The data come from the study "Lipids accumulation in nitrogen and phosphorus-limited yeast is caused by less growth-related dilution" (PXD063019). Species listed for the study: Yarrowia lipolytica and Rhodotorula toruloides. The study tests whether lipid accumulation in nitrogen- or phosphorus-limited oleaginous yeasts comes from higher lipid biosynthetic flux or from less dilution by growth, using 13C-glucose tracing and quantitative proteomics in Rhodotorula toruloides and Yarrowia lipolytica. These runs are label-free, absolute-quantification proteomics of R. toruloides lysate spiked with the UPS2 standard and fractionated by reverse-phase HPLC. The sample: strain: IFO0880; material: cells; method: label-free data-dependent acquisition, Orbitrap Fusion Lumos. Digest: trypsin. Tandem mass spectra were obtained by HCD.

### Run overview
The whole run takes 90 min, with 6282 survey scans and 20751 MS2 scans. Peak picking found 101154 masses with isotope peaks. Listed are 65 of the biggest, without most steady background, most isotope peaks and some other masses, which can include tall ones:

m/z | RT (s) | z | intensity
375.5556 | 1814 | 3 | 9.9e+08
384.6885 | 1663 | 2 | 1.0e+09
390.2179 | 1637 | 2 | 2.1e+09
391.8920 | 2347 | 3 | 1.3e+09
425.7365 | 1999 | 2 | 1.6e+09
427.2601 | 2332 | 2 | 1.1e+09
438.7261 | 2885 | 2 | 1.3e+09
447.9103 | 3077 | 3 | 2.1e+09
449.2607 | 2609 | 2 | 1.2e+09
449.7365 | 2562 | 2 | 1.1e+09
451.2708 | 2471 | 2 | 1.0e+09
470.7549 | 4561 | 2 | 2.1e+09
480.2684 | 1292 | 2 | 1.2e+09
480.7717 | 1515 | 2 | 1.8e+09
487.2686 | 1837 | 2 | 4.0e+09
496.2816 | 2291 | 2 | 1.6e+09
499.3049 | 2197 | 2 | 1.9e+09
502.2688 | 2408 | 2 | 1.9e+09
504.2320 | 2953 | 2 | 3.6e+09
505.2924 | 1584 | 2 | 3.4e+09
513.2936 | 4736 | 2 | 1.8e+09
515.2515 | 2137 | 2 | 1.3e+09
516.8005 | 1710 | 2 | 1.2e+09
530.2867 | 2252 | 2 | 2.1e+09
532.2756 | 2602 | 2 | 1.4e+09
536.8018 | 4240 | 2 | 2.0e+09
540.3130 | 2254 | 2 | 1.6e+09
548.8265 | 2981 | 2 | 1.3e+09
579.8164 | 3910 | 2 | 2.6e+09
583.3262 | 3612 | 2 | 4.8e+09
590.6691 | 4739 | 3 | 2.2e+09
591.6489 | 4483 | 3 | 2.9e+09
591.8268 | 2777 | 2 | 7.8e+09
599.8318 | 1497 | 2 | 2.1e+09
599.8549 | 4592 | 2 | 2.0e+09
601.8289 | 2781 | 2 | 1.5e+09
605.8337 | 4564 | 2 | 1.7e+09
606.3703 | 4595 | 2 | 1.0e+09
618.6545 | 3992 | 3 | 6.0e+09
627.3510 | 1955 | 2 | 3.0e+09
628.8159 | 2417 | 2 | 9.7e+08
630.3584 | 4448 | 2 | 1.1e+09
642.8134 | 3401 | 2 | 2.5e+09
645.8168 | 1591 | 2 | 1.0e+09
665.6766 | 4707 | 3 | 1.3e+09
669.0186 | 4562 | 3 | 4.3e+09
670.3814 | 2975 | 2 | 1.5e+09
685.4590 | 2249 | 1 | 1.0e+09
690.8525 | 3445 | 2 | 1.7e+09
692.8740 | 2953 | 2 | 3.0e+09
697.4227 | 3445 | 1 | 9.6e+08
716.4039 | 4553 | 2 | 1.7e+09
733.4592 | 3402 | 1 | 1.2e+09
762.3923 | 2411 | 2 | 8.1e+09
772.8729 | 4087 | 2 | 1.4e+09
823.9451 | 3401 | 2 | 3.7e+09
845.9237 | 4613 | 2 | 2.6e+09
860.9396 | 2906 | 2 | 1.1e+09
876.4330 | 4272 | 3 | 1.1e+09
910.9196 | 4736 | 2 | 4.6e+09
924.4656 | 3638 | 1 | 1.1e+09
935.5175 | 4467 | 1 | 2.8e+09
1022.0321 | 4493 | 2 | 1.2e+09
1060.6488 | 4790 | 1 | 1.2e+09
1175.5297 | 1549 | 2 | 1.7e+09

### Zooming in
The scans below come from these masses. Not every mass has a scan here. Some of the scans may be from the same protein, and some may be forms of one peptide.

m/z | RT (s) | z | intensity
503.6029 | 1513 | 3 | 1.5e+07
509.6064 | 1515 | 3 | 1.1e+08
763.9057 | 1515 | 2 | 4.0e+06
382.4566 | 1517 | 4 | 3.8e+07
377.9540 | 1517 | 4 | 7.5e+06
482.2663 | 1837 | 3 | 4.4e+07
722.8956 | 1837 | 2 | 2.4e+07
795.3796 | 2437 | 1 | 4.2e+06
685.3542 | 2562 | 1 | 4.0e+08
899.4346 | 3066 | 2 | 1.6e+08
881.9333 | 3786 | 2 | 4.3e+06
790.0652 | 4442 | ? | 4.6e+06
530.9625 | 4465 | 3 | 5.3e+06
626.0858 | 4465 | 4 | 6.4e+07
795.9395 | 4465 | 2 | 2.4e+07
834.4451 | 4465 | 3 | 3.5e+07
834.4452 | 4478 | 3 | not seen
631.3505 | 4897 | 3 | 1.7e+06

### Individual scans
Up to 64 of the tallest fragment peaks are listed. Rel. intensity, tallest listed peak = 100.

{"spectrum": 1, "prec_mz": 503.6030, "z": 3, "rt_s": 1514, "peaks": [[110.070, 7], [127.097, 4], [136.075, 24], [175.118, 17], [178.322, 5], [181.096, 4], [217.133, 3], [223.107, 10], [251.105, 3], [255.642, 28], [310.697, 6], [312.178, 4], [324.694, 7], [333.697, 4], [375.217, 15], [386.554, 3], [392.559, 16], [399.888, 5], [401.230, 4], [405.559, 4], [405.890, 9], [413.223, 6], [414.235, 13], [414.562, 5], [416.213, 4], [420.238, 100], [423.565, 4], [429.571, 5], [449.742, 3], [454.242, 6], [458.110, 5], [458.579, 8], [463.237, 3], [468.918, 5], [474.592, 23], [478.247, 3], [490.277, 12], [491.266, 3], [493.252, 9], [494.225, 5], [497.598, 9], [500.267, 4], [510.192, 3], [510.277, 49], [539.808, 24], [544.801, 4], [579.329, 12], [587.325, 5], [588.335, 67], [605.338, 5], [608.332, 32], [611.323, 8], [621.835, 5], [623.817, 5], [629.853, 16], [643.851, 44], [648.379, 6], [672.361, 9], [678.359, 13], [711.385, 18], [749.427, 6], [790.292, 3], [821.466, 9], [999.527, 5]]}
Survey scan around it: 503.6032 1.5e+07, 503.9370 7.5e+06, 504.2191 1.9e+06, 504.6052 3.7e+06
Putative IDs:
- SYT(-18.01)PTRPLTPTHR | strong, 90%
Protein: BY PROTMAP: gi|472587693|gb|EMS25189.1| DNA polymerase phi subunit [Rhodosporidium toruloides NP11] gi|647398750|emb|CDR42965.1| RHTO0S07e05952g1_1 [Rhodosporidium toruloides] (FGENESH: predicted gene_7.177, A0A0K3CL55)
Peak assignments: imm. H 110.070, imm. Y 136.075, y(1) 175.118, int(T(-18.01)P) 181.096, a(2) 223.107, b(2) 251.105, y(4)(2+) 255.642, y(2) 312.178, y(10)(3+) 392.559, y(3) 413.223, y(11)(3+) 420.238, b(8)(2+) 449.742, y(12)(3+) 474.592, b(9)-H2O(2+) 491.266, y(4)-NH3 493.252, precursor-H2O(3+) 497.598, b(9)(2+) 500.267, y(4) 510.277, y(9)(2+) 539.808, y(10)-H2O(2+) 579.329, y(10)(2+) 588.335, y(5) 611.323, y(11)(2+) 629.853, y(12)(2+) 711.385, y(7) 821.466, b(9) 999.527

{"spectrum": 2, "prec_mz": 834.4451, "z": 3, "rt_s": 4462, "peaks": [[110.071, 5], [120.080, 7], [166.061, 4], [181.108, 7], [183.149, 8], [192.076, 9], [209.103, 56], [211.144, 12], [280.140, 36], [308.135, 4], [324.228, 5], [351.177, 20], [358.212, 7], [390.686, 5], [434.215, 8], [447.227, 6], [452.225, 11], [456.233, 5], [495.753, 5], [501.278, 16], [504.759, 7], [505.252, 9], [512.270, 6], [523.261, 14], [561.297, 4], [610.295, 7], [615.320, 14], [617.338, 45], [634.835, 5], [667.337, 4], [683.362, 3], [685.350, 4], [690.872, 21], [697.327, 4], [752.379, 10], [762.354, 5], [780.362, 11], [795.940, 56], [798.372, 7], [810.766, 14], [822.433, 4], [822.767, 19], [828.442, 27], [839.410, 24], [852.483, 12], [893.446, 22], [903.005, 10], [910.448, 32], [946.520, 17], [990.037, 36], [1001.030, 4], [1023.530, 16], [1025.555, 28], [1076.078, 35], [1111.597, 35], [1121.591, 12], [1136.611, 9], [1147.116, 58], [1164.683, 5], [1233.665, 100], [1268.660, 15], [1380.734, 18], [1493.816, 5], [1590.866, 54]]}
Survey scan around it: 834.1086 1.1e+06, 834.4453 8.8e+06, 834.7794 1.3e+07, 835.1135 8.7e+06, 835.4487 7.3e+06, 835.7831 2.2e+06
Putative IDs:
- AHAATASSTLPLFPLLASHNPQTR | very strong, 99%
Protein: BY PROTMAP: gi|472587693|gb|EMS25189.1| DNA polymerase phi subunit [Rhodosporidium toruloides NP11] gi|647398750|emb|CDR42965.1| RHTO0S07e05952g1_1 [Rhodosporidium toruloides] (FGENESH: predicted gene_7.177, A0A0K3CL55)
Peak assignments: imm. H 110.071, imm. F 120.080, a(2) 181.108, int(LP-CO) 183.149, b(2) 209.103, int(LP) 211.144, b(3) 280.140, int(LPL) 324.228, b(4) 351.177, int(PLF) 358.212, b(9)-H2O(2+) 390.686, b(5)-H2O 434.215, b(10)-H2O(2+) 447.227, b(5) 452.225, b(10)(2+) 456.233, b(11)-H2O(2+) 495.753, y(4) 501.278, b(11)(2+) 504.759, b(6)-H2O 505.252, y(9)(2+) 512.270, b(6) 523.261, b(12)(2+) 561.297, b(7) 610.295, y(5) 615.320, y(11)(2+) 617.338, b(13)(2+) 634.835, b(14)(2+) 683.362, y(12)(2+) 690.872, b(8) 697.327, y(6) 752.379, b(9)-H2O 780.362, y(14)(2+) 795.940, b(9) 798.372, y(23)(3+) 810.766, precursor-H2O(3+) 828.442, y(7) 839.410, y(15)(2+) 852.483, b(10)-H2O 893.446, y(16)(2+) 903.005, y(8) 910.448, y(17)(2+) 946.520, y(18)(2+) 990.037, b(20)(2+) 1001.030, y(9) 1023.530, y(19)(2+) 1025.555, y(20)(2+) 1076.078, y(21)(2+) 1111.597, b(12) 1121.591, y(10) 1136.611, y(22)(2+) 1147.116, y(11) 1233.665, b(13) 1268.660, y(12) 1380.734, y(13) 1493.816, y(14) 1590.866

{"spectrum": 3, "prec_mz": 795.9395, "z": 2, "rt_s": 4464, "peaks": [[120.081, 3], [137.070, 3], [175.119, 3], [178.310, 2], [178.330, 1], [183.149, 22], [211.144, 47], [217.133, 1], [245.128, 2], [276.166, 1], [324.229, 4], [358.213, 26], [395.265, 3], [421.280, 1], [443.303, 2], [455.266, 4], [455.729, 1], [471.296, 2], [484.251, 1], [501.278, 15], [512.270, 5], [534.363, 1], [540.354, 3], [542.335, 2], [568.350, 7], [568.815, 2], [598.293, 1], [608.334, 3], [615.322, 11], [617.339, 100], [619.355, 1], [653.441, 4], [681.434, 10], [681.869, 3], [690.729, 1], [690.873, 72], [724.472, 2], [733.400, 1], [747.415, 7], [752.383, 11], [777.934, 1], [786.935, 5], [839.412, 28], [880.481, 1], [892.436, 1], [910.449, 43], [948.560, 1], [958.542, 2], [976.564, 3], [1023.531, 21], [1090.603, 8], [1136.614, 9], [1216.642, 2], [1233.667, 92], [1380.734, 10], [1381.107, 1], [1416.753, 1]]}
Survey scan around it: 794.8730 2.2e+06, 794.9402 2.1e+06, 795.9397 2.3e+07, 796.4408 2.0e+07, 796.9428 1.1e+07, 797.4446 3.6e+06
Relative to scan 2, this peptide measures about 910.45 Da lighter. The two peak together, so the shorter may have broken off the longer in the ion source. Shared peaks include scan 2's y(8), y(9), y(9)(2+), y(10), y(11), y(11)(2+), y(12) and y(12)(2+). Moved by the same mass: scan 2's b(12) to 211.144 (b(2) here), b(13) to 358.213 (b(3) here).
Putative IDs:
- PLFPLLASHNPQTR | very strong, 99%
Protein: BY PROTMAP: gi|472587693|gb|EMS25189.1| DNA polymerase phi subunit [Rhodosporidium toruloides NP11] gi|647398750|emb|CDR42965.1| RHTO0S07e05952g1_1 [Rhodosporidium toruloides] (FGENESH: predicted gene_7.177, A0A0K3CL55)
Peak assignments: imm. F 120.081, y(1) 175.119, a(2) 183.149, b(2) 211.144, int(FP-CO) 217.133, int(FP) 245.128, y(2) 276.166, int(PLL) 324.229, b(3) 358.213, int(PLLA) 395.265, b(4) 455.266, y(8)(2+) 455.729, int(LFPL) 471.296, y(4)-NH3 484.251, y(4) 501.278, y(9)(2+) 512.270, a(5) 540.354, b(5) 568.350, y(10)(2+) 568.815, y(5)-NH3 598.293, y(11)-H2O(2+) 608.334, y(5) 615.322, y(11)(2+) 617.339, int(PLLASH) 619.355, a(6) 653.441, b(6) 681.434, y(12)-H2O(2+) 681.869, y(12)(2+) 690.873, y(13)(2+) 747.415, y(6) 752.383, precursor-H2O(2+) 786.935, y(7) 839.412, y(8)-H2O 892.436, y(8) 910.449, a(9) 948.560, b(9)-H2O 958.542, b(9) 976.564, y(9) 1023.531, b(10) 1090.603, y(10) 1136.614, y(11)-NH3 1216.642, y(11) 1233.667, y(12) 1380.734, b(13) 1416.753

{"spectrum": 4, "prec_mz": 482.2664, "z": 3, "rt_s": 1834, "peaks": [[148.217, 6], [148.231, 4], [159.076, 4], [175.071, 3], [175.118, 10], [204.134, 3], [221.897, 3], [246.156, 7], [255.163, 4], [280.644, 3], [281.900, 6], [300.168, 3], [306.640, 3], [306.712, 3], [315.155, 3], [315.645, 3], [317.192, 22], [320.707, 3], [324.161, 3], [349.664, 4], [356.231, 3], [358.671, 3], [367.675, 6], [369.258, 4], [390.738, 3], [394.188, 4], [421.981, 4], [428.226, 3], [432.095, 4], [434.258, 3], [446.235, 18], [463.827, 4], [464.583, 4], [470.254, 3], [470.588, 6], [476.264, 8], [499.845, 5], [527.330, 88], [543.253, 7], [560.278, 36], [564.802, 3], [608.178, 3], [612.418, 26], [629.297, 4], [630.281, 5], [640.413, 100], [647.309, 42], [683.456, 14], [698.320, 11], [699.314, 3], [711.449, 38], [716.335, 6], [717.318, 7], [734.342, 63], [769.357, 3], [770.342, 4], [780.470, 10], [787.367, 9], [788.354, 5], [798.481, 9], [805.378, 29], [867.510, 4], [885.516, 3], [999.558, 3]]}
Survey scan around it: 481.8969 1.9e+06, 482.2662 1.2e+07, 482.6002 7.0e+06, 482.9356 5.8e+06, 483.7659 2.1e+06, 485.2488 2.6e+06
Putative IDs:
- RLVTGLASSNEAAR | very strong, 99%
Protein: BY PROTMAP: gi|472587693|gb|EMS25189.1| DNA polymerase phi subunit [Rhodosporidium toruloides NP11] gi|647398750|emb|CDR42965.1| RHTO0S07e05952g1_1 [Rhodosporidium toruloides] (FGENESH: predicted gene_7.177, A0A0K3CL55)
Peak assignments: int(TG) 159.076, int(SS) 175.071, y(1) 175.118, y(2) 246.156, b(5)-H2O(2+) 255.163, y(5)(2+) 280.644, y(3)-NH3 300.168, y(6)-H2O(2+) 315.155, y(6)-NH3(2+) 315.645, y(3) 317.192, b(6)(2+) 320.707, y(6)(2+) 324.161, b(7)(2+) 356.231, y(7)-H2O(2+) 358.671, y(7)(2+) 367.675, b(3) 369.258, b(8)-H2O(2+) 390.738, y(8)-H2O(2+) 394.188, y(4)-H2O 428.226, b(9)-H2O(2+) 434.258, y(4) 446.235, precursor-H2O(3+) 476.264, b(5) 527.330, y(5)-NH3 543.253, y(5) 560.278, b(11)(2+) 564.802, a(6) 612.418, y(6)-H2O 629.297, y(6)-NH3 630.281, b(6) 640.413, y(6) 647.309, a(7) 683.456, b(7) 711.449, y(7)-H2O 716.335, y(7)-NH3 717.318, y(7) 734.342, b(8)-H2O 780.470, y(8)-H2O 787.367, y(8)-NH3 788.354, b(8) 798.481, y(8) 805.378, b(9)-H2O 867.510, b(9) 885.516, b(10) 999.558

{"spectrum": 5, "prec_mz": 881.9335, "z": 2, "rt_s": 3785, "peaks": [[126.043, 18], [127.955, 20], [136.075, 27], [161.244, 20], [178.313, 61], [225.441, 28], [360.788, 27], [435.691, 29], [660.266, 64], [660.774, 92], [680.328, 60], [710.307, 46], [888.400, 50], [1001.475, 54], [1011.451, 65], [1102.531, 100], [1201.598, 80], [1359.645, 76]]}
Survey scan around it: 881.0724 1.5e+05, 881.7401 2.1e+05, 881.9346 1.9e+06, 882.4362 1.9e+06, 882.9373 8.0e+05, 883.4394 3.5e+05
Putative IDs:
- GGLNGYVTLSPDDVEAR | strong, 90%
Protein: Ceramide glucosyltransferase (RHTO0S_07e06634g, A0A061B5W5)
Peak assignments: imm. Y 136.075, y(8) 888.400, y(9) 1001.475, y(10) 1102.531, y(11) 1201.598

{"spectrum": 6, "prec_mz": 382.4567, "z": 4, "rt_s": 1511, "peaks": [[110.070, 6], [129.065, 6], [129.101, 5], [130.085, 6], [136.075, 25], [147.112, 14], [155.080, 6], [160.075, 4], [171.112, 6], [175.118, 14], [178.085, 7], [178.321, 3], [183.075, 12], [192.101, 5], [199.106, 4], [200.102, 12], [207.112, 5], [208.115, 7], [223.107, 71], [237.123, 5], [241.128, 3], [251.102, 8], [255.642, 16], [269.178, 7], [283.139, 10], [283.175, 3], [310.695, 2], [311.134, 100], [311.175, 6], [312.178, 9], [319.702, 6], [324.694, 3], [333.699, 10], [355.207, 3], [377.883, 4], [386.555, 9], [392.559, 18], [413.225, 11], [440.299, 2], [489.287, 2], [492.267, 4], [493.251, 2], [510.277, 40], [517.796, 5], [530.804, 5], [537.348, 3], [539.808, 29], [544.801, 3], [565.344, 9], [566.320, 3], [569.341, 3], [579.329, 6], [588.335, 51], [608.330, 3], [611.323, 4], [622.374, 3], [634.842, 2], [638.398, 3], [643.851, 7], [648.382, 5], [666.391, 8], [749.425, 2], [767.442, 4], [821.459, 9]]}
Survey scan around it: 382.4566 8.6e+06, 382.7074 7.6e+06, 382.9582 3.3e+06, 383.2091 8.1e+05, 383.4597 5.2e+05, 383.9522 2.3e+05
Compared with scan 1, this peptide measures about 18.01 Da heavier. The peaks in common include scan 1's y(3), y(4), y(4)(2+), y(5), y(7), y(9)(2+), y(10)(2+) and y(10)(3+).
Putative IDs:
- SYTPTRPLTPTHR | very strong, 99%
Protein: BY PROTMAP: gi|472587693|gb|EMS25189.1| DNA polymerase phi subunit [Rhodosporidium toruloides NP11] gi|647398750|emb|CDR42965.1| RHTO0S07e05952g1_1 [Rhodosporidium toruloides] (FGENESH: predicted gene_7.177, A0A0K3CL55)
Peak assignments: imm. H 110.070, imm. Y 136.075, int(TP-CO) 171.112, y(1) 175.118, int(TP) 199.106, a(2) 223.107, b(2) 251.102, y(4)(2+) 255.642, y(2) 312.178, int(PTR) 355.207, y(10)(3+) 392.559, y(3) 413.225, y(8)(2+) 489.287, y(4)-H2O 492.267, y(4)-NH3 493.251, y(4) 510.277, y(9)-H2O(2+) 530.804, y(9)(2+) 539.808, int(PTRPL) 565.344, y(10)-H2O(2+) 579.329, y(10)(2+) 588.335, b(11)(2+) 608.330, y(5) 611.323, int(PTRPLT) 666.391, y(7) 821.459

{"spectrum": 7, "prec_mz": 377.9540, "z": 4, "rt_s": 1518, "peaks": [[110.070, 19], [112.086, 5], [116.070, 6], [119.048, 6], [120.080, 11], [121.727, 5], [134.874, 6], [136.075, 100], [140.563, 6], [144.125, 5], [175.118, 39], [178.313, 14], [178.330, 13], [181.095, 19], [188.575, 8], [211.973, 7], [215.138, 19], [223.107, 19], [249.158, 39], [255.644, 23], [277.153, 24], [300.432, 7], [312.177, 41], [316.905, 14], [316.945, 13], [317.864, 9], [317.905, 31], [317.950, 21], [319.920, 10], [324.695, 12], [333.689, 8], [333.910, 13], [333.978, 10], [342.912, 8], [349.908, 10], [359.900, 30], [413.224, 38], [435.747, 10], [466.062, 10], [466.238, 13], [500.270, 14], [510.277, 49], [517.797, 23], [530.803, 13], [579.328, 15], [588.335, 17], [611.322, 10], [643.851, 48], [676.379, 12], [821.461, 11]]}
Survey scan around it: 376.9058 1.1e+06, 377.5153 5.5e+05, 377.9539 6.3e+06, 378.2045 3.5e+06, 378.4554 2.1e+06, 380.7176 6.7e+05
The same neutral mass as scan 1, at another charge and at about the same time. A modification may sit on another residue here, which would move the fragments between the two sites. Shared peaks include that scan's b(9)(2+), y(1), y(2), y(3), y(4), y(4)(2+), y(5) and y(7).
Putative IDs:
- SYTPT(-18.01)RPLTPTHR | moderate, 75%
- SYT(-18.01)PTRPLTPTHR | very weak, 5%
- anything else | very weak, 20%
Positional isomers that this scan does not fully resolve.
Protein: BY PROTMAP: gi|472587693|gb|EMS25189.1| DNA polymerase phi subunit [Rhodosporidium toruloides NP11] gi|647398750|emb|CDR42965.1| RHTO0S07e05952g1_1 [Rhodosporidium toruloides] (FGENESH: predicted gene_7.177, A0A0K3CL55), if the peptide is right
Peak assignments (top candidate): imm. H 110.070, imm. R-NH3 112.086, imm. Y 136.075, y(1) 175.118, int(PT(-18.01)) 181.095, int(LT) 215.138, a(2) 223.107, y(4)(2+) 255.644, y(2) 312.177, y(3) 413.224, b(9)(2+) 500.270, y(4) 510.277, y(9)(2+) 530.803, y(10)(2+) 579.328, y(5) 611.322, y(7) 821.461

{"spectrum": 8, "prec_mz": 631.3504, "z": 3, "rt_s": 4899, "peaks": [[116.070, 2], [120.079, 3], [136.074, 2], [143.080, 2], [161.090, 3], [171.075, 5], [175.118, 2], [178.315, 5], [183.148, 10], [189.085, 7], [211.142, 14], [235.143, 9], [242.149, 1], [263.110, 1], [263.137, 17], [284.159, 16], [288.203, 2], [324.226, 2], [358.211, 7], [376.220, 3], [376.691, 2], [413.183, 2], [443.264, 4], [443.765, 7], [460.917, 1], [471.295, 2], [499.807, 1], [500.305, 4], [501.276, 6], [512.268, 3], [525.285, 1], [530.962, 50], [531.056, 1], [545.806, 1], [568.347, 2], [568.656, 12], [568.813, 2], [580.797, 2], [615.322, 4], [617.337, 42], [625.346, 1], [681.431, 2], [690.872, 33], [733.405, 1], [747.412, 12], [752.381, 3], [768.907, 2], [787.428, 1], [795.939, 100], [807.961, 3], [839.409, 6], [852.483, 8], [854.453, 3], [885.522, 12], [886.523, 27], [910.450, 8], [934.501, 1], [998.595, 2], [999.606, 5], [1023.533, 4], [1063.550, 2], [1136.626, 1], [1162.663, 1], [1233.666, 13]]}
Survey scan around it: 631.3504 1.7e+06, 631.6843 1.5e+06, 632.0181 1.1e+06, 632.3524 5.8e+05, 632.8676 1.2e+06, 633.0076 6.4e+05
Compared with scan 3, the neutral mass is about 301.16 Da heavier. The peaks in common include that scan's y(9), y(9)(2+), y(10), y(10)(2+), y(11), y(11)(2+), y(12)(2+) and y(13)(2+).
Putative IDs:
- STLPLFPLLASHNPQTR | very strong, 99%
Protein: BY PROTMAP: gi|472587693|gb|EMS25189.1| DNA polymerase phi subunit [Rhodosporidium toruloides NP11] gi|647398750|emb|CDR42965.1| RHTO0S07e05952g1_1 [Rhodosporidium toruloides] (FGENESH: predicted gene_7.177, A0A0K3CL55)
Peak assignments: imm. F 120.079, a(2) 161.090, b(2)-H2O 171.075, y(1) 175.118, int(LP-CO) 183.148, b(2) 189.085, int(LP) 211.142, b(3)-H2O 284.159, int(LPL) 324.226, int(PLF) 358.211, y(6)(2+) 376.691, int(LPLF) 471.295, y(4) 501.276, y(9)(2+) 512.268, y(14)(3+) 530.962, int(PLFPL) 568.347, y(15)(3+) 568.656, y(10)(2+) 568.813, y(5) 615.322, y(11)(2+) 617.337, precursor-H2O(3+) 625.346, int(PLFPLL) 681.431, y(12)(2+) 690.872, y(13)(2+) 747.412, y(6) 752.381, y(14)-NH3(2+) 787.428, y(14)(2+) 795.939, y(7) 839.409, y(15)(2+) 852.483, y(8) 910.450, y(9) 1023.533, y(10) 1136.626, y(11) 1233.666

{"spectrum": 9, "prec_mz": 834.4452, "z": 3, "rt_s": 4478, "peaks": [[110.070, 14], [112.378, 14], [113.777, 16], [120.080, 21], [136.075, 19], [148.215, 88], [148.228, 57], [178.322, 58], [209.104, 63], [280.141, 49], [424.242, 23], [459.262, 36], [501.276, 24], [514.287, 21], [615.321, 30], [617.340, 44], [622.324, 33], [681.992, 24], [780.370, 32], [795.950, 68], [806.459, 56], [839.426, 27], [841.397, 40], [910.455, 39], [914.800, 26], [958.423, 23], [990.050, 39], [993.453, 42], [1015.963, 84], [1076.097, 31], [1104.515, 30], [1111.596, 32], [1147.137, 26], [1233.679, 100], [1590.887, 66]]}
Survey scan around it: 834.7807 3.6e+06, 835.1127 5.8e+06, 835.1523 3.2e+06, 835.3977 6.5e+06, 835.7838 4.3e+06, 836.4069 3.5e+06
The same precursor as scan 2 and at about the same time. Recurring here: that scan's y(11), y(11)(2+), y(14), y(14)(2+), y(18)(2+), y(20)(2+), y(21)(2+) and y(22)(2+).
Putative IDs:
- AHAATASSTLPLFPLLASHNPQTR | strong, 90%
Protein: BY PROTMAP: gi|472587693|gb|EMS25189.1| DNA polymerase phi subunit [Rhodosporidium toruloides NP11] gi|647398750|emb|CDR42965.1| RHTO0S07e05952g1_1 [Rhodosporidium toruloides] (FGENESH: predicted gene_7.177, A0A0K3CL55)
Peak assignments: imm. H 110.070, imm. F 120.080, b(2) 209.104, b(3) 280.141, y(4) 501.276, y(5) 615.321, y(11)(2+) 617.340, b(9)-H2O 780.370, y(14)(2+) 795.950, y(7) 839.426, y(8) 910.455, y(18)(2+) 990.050, y(20)(2+) 1076.097, y(21)(2+) 1111.596, y(22)(2+) 1147.137, y(11) 1233.679, y(14) 1590.887

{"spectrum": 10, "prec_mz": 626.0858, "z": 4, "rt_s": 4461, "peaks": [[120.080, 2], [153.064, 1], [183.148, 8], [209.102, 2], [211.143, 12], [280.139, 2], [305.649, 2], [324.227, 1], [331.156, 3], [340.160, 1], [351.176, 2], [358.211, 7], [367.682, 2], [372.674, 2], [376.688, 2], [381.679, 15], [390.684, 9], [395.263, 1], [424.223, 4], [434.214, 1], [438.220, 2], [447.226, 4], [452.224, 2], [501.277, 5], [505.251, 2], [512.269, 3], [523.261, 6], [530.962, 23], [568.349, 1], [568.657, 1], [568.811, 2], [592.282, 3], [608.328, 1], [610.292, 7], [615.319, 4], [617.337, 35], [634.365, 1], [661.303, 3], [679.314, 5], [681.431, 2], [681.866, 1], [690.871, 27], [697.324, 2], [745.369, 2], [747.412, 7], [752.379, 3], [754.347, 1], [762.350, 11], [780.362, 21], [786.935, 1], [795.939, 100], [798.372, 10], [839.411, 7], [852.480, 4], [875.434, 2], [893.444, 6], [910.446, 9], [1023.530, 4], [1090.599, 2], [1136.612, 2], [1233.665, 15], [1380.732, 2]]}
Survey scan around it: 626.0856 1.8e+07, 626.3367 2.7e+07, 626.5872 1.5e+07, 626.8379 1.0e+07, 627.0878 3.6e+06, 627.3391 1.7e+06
The same neutral mass as scan 9, in a different charge state and at about the same time. Recurring here: that scan's b(3), y(4), y(5), y(7), y(8), y(11), y(11)(2+) and y(14)(2+).
Putative IDs:
- AHAATASSTLPLFPLLASHNPQTR | very strong, 99%
Protein: BY PROTMAP: gi|472587693|gb|EMS25189.1| DNA polymerase phi subunit [Rhodosporidium toruloides NP11] gi|647398750|emb|CDR42965.1| RHTO0S07e05952g1_1 [Rhodosporidium toruloides] (FGENESH: predicted gene_7.177, A0A0K3CL55)
Peak assignments: imm. F 120.080, int(LP-CO) 183.148, b(2) 209.102, int(LP) 211.143, b(3) 280.139, b(7)(2+) 305.649, int(LPL) 324.227, b(8)-H2O(2+) 340.160, b(4) 351.176, int(PLF) 358.211, y(6)(2+) 376.688, b(9)-H2O(2+) 390.684, int(PLLA) 395.263, b(5)-H2O 434.214, b(10)-H2O(2+) 447.226, b(5) 452.224, y(4) 501.277, b(6)-H2O 505.251, y(9)(2+) 512.269, b(6) 523.261, y(14)(3+) 530.962, int(PLFPL) 568.349, y(15)(3+) 568.657, y(10)(2+) 568.811, b(7)-H2O 592.282, y(11)-H2O(2+) 608.328, b(7) 610.292, y(5) 615.319, y(11)(2+) 617.337, b(8)-H2O 679.314, int(PLFPLL) 681.431, y(12)-H2O(2+) 681.866, y(12)(2+) 690.871, b(8) 697.324, y(13)(2+) 747.412, y(6) 752.379, b(9)-H2O 780.362, y(14)-H2O(2+) 786.935, y(14)(2+) 795.939, b(9) 798.372, y(7) 839.411, y(15)(2+) 852.480, b(10)-H2O 893.444, y(8) 910.446, y(9) 1023.530, y(10) 1136.612, y(11) 1233.665, y(12) 1380.732

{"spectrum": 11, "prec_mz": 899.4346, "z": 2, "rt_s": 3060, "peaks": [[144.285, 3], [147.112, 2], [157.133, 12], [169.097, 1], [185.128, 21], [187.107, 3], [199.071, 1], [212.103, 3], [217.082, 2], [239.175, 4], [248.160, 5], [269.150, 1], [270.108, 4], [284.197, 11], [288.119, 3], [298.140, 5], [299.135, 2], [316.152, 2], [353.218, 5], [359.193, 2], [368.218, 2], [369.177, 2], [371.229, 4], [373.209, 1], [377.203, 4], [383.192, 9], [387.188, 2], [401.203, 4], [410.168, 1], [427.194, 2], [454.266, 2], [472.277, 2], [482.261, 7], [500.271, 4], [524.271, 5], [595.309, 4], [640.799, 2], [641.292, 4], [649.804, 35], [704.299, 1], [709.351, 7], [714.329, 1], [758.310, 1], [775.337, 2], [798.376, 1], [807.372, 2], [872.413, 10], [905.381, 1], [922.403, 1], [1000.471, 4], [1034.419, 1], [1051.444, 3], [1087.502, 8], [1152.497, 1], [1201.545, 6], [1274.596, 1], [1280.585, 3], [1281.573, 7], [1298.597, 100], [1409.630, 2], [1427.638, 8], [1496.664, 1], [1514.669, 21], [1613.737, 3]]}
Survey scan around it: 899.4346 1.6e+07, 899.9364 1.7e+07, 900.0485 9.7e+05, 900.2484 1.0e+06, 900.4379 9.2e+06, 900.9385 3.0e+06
Putative IDs:
- ALVSEPNSQYNAFETK | very strong, 99%
Protein: BY PROTMAP: gi|472587693|gb|EMS25189.1| DNA polymerase phi subunit [Rhodosporidium toruloides NP11] gi|647398750|emb|CDR42965.1| RHTO0S07e05952g1_1 [Rhodosporidium toruloides] (FGENESH: predicted gene_7.177, A0A0K3CL55)
Peak assignments: y(1) 147.112, a(2) 157.133, int(VS-H2O) 169.097, b(2) 185.128, int(VS) 187.107, int(SE-H2O) 199.071, int(PN) 212.103, int(SE) 217.082, y(2) 248.160, b(3) 284.197, int(VSE-H2O) 298.140, int(PNS) 299.135, int(VSE) 316.152, b(4)-H2O 353.218, y(3)-H2O 359.193, b(4) 371.229, y(3) 377.203, int(PNSQ) 427.194, a(5) 472.277, b(5)-H2O 482.261, b(5) 500.271, y(4) 524.271, y(5) 595.309, y(11)-H2O(2+) 640.799, y(11)-NH3(2+) 641.292, y(11)(2+) 649.804, int(PNSQYN) 704.299, y(6) 709.351, y(12)(2+) 714.329, y(14)-H2O(2+) 798.376, y(14)(2+) 807.372, y(7) 872.413, y(8) 1000.471, y(9) 1087.502, y(10) 1201.545, b(12) 1274.596, y(11)-H2O 1280.585, y(11)-NH3 1281.573, y(11) 1298.597, y(12)-H2O 1409.630, y(12) 1427.638, y(13)-H2O 1496.664, y(13) 1514.669, y(14) 1613.737

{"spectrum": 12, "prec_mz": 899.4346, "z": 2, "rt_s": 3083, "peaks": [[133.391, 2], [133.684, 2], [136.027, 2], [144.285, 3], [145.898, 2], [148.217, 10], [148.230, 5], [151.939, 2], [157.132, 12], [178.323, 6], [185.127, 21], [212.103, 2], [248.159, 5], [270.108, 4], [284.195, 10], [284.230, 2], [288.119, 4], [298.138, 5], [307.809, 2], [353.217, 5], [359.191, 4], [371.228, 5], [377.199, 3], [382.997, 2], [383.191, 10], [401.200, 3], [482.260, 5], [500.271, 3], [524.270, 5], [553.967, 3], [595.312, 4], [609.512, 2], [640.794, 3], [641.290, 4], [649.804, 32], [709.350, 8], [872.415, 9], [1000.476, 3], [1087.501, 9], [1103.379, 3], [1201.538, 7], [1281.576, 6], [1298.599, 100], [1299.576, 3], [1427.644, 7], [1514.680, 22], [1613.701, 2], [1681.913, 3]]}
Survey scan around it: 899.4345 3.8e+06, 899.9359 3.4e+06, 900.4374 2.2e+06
The same precursor as scan 11 and at about the same time. Shared peaks include scan 11's y(7), y(8), y(9), y(10), y(11), y(11)(2+), y(12) and y(13).
Putative IDs:
- ALVSEPNSQYNAFETK | very strong, 99%
Protein: BY PROTMAP: gi|472587693|gb|EMS25189.1| DNA polymerase phi subunit [Rhodosporidium toruloides NP11] gi|647398750|emb|CDR42965.1| RHTO0S07e05952g1_1 [Rhodosporidium toruloides] (FGENESH: predicted gene_7.177, A0A0K3CL55)
Peak assignments: a(2) 157.132, b(2) 185.127, int(PN) 212.103, y(2) 248.159, b(3) 284.195, b(4)-H2O 353.217, y(3)-H2O 359.191, b(4) 371.228, y(3) 377.199, b(5)-H2O 482.260, b(5) 500.271, y(4) 524.270, y(5) 595.312, y(11)-H2O(2+) 640.794, y(11)-NH3(2+) 641.290, y(11)(2+) 649.804, y(6) 709.350, y(7) 872.415, y(8) 1000.476, y(9) 1087.501, y(10) 1201.538, y(11)-NH3 1281.576, y(11) 1298.599, y(12) 1427.644, y(13) 1514.680

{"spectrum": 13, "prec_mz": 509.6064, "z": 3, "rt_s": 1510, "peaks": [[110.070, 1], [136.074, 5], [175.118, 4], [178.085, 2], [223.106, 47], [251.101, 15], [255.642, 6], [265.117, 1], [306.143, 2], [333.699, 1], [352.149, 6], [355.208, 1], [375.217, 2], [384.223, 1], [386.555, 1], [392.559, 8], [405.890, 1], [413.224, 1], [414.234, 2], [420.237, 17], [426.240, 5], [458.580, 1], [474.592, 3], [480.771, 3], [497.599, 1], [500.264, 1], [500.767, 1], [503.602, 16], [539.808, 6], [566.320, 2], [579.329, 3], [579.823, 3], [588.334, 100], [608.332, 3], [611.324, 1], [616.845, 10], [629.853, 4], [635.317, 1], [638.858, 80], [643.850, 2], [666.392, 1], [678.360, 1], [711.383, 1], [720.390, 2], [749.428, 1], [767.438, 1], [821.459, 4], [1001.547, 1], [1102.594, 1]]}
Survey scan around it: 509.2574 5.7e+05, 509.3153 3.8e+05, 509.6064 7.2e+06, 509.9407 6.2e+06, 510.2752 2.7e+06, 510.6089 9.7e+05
The same neutral mass as scan 6, at another charge and at about the same time. Recurring here: that scan's y(1), y(3), y(4)(2+), y(5), y(7), y(9)(2+), y(10)(2+) and y(10)(3+).
Putative IDs:
- SYTPTRPLTPTHR | very strong, 99%
Protein: BY PROTMAP: gi|472587693|gb|EMS25189.1| DNA polymerase phi subunit [Rhodosporidium toruloides NP11] gi|647398750|emb|CDR42965.1| RHTO0S07e05952g1_1 [Rhodosporidium toruloides] (FGENESH: predicted gene_7.177, A0A0K3CL55)
Peak assignments: imm. H 110.070, imm. Y 136.074, y(1) 175.118, a(2) 223.106, b(2) 251.101, y(4)(2+) 255.642, int(YT) 265.117, b(3) 352.149, int(PTR) 355.208, y(10)(3+) 392.559, y(3) 413.224, y(11)(3+) 426.240, y(8)-NH3(2+) 480.771, b(9)-H2O(2+) 500.264, precursor-H2O(3+) 503.602, y(9)(2+) 539.808, y(10)-H2O(2+) 579.329, y(10)-NH3(2+) 579.823, y(10)(2+) 588.334, y(5) 611.324, y(11)-H2O(2+) 629.853, y(11)(2+) 638.858, int(PTRPLT) 666.392, y(12)-H2O(2+) 711.383, y(12)(2+) 720.390, y(7) 821.459

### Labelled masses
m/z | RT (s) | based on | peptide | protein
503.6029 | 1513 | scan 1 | SYT(-18.01)PTRPLTPTHR | BY PROTMAP: gi|472587693|gb|EMS25189.1| DNA polymerase phi subunit [Rhodosporidium toruloides NP11] gi|647398750|emb|CDR42965.1| RHTO0S07e05952g1_1 [Rhodosporidium toruloides] (A0A0K3CL55)
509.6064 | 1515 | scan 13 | SYTPTRPLTPTHR | BY PROTMAP: gi|472587693|gb|EMS25189.1| DNA polymerase phi subunit [Rhodosporidium toruloides NP11] gi|647398750|emb|CDR42965.1| RHTO0S07e05952g1_1 [Rhodosporidium toruloides] (A0A0K3CL55)
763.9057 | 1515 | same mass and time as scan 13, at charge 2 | SYTPTRPLTPTHR | BY PROTMAP: gi|472587693|gb|EMS25189.1| DNA polymerase phi subunit [Rhodosporidium toruloides NP11] gi|647398750|emb|CDR42965.1| RHTO0S07e05952g1_1 [Rhodosporidium toruloides] (A0A0K3CL55)
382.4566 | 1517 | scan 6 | SYTPTRPLTPTHR | BY PROTMAP: gi|472587693|gb|EMS25189.1| DNA polymerase phi subunit [Rhodosporidium toruloides NP11] gi|647398750|emb|CDR42965.1| RHTO0S07e05952g1_1 [Rhodosporidium toruloides] (A0A0K3CL55)
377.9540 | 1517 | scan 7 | SYTPT(-18.01)RPLTPTHR (uncertain) | BY PROTMAP: gi|472587693|gb|EMS25189.1| DNA polymerase phi subunit [Rhodosporidium toruloides NP11] gi|647398750|emb|CDR42965.1| RHTO0S07e05952g1_1 [Rhodosporidium toruloides] (A0A0K3CL55), if the peptide is right
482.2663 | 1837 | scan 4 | RLVTGLASSNEAAR | BY PROTMAP: gi|472587693|gb|EMS25189.1| DNA polymerase phi subunit [Rhodosporidium toruloides NP11] gi|647398750|emb|CDR42965.1| RHTO0S07e05952g1_1 [Rhodosporidium toruloides] (A0A0K3CL55)
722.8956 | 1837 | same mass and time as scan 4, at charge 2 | RLVTGLASSNEAAR | BY PROTMAP: gi|472587693|gb|EMS25189.1| DNA polymerase phi subunit [Rhodosporidium toruloides NP11] gi|647398750|emb|CDR42965.1| RHTO0S07e05952g1_1 [Rhodosporidium toruloides] (A0A0K3CL55)
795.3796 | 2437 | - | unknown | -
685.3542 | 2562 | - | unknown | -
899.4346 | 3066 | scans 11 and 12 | ALVSEPNSQYNAFETK | BY PROTMAP: gi|472587693|gb|EMS25189.1| DNA polymerase phi subunit [Rhodosporidium toruloides NP11] gi|647398750|emb|CDR42965.1| RHTO0S07e05952g1_1 [Rhodosporidium toruloides] (A0A0K3CL55)
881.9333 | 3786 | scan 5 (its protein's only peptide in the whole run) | GGLNGYVTLSPDDVEAR | Ceramide glucosyltransferase (A0A061B5W5) (rests on one peptide)
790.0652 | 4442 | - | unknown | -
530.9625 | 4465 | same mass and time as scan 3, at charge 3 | PLFPLLASHNPQTR | BY PROTMAP: gi|472587693|gb|EMS25189.1| DNA polymerase phi subunit [Rhodosporidium toruloides NP11] gi|647398750|emb|CDR42965.1| RHTO0S07e05952g1_1 [Rhodosporidium toruloides] (A0A0K3CL55)
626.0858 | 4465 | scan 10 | AHAATASSTLPLFPLLASHNPQTR | BY PROTMAP: gi|472587693|gb|EMS25189.1| DNA polymerase phi subunit [Rhodosporidium toruloides NP11] gi|647398750|emb|CDR42965.1| RHTO0S07e05952g1_1 [Rhodosporidium toruloides] (A0A0K3CL55)
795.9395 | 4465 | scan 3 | PLFPLLASHNPQTR | BY PROTMAP: gi|472587693|gb|EMS25189.1| DNA polymerase phi subunit [Rhodosporidium toruloides NP11] gi|647398750|emb|CDR42965.1| RHTO0S07e05952g1_1 [Rhodosporidium toruloides] (A0A0K3CL55)
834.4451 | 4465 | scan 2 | AHAATASSTLPLFPLLASHNPQTR | BY PROTMAP: gi|472587693|gb|EMS25189.1| DNA polymerase phi subunit [Rhodosporidium toruloides NP11] gi|647398750|emb|CDR42965.1| RHTO0S07e05952g1_1 [Rhodosporidium toruloides] (A0A0K3CL55)
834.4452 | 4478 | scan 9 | AHAATASSTLPLFPLLASHNPQTR | BY PROTMAP: gi|472587693|gb|EMS25189.1| DNA polymerase phi subunit [Rhodosporidium toruloides NP11] gi|647398750|emb|CDR42965.1| RHTO0S07e05952g1_1 [Rhodosporidium toruloides] (A0A0K3CL55)
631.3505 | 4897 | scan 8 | STLPLFPLLASHNPQTR | BY PROTMAP: gi|472587693|gb|EMS25189.1| DNA polymerase phi subunit [Rhodosporidium toruloides NP11] gi|647398750|emb|CDR42965.1| RHTO0S07e05952g1_1 [Rhodosporidium toruloides] (A0A0K3CL55)

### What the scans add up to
- Scans 1, 2, 3, 4, 6, 8, 9, 10, 11, 12 and 13: 6 peptides of BY PROTMAP: gi|472587693|gb|EMS25189.1| DNA polymerase phi subunit [Rhodosporidium toruloides NP11] gi|647398750|emb|CDR42965.1| RHTO0S07e05952g1_1 [Rhodosporidium toruloides] (FGENESH: predicted gene_7.177, A0A0K3CL55). These scans cover residues 8-31, 61-74, 431-446 and 547-559 of its 1271 residues. Scan 7 may belong here too.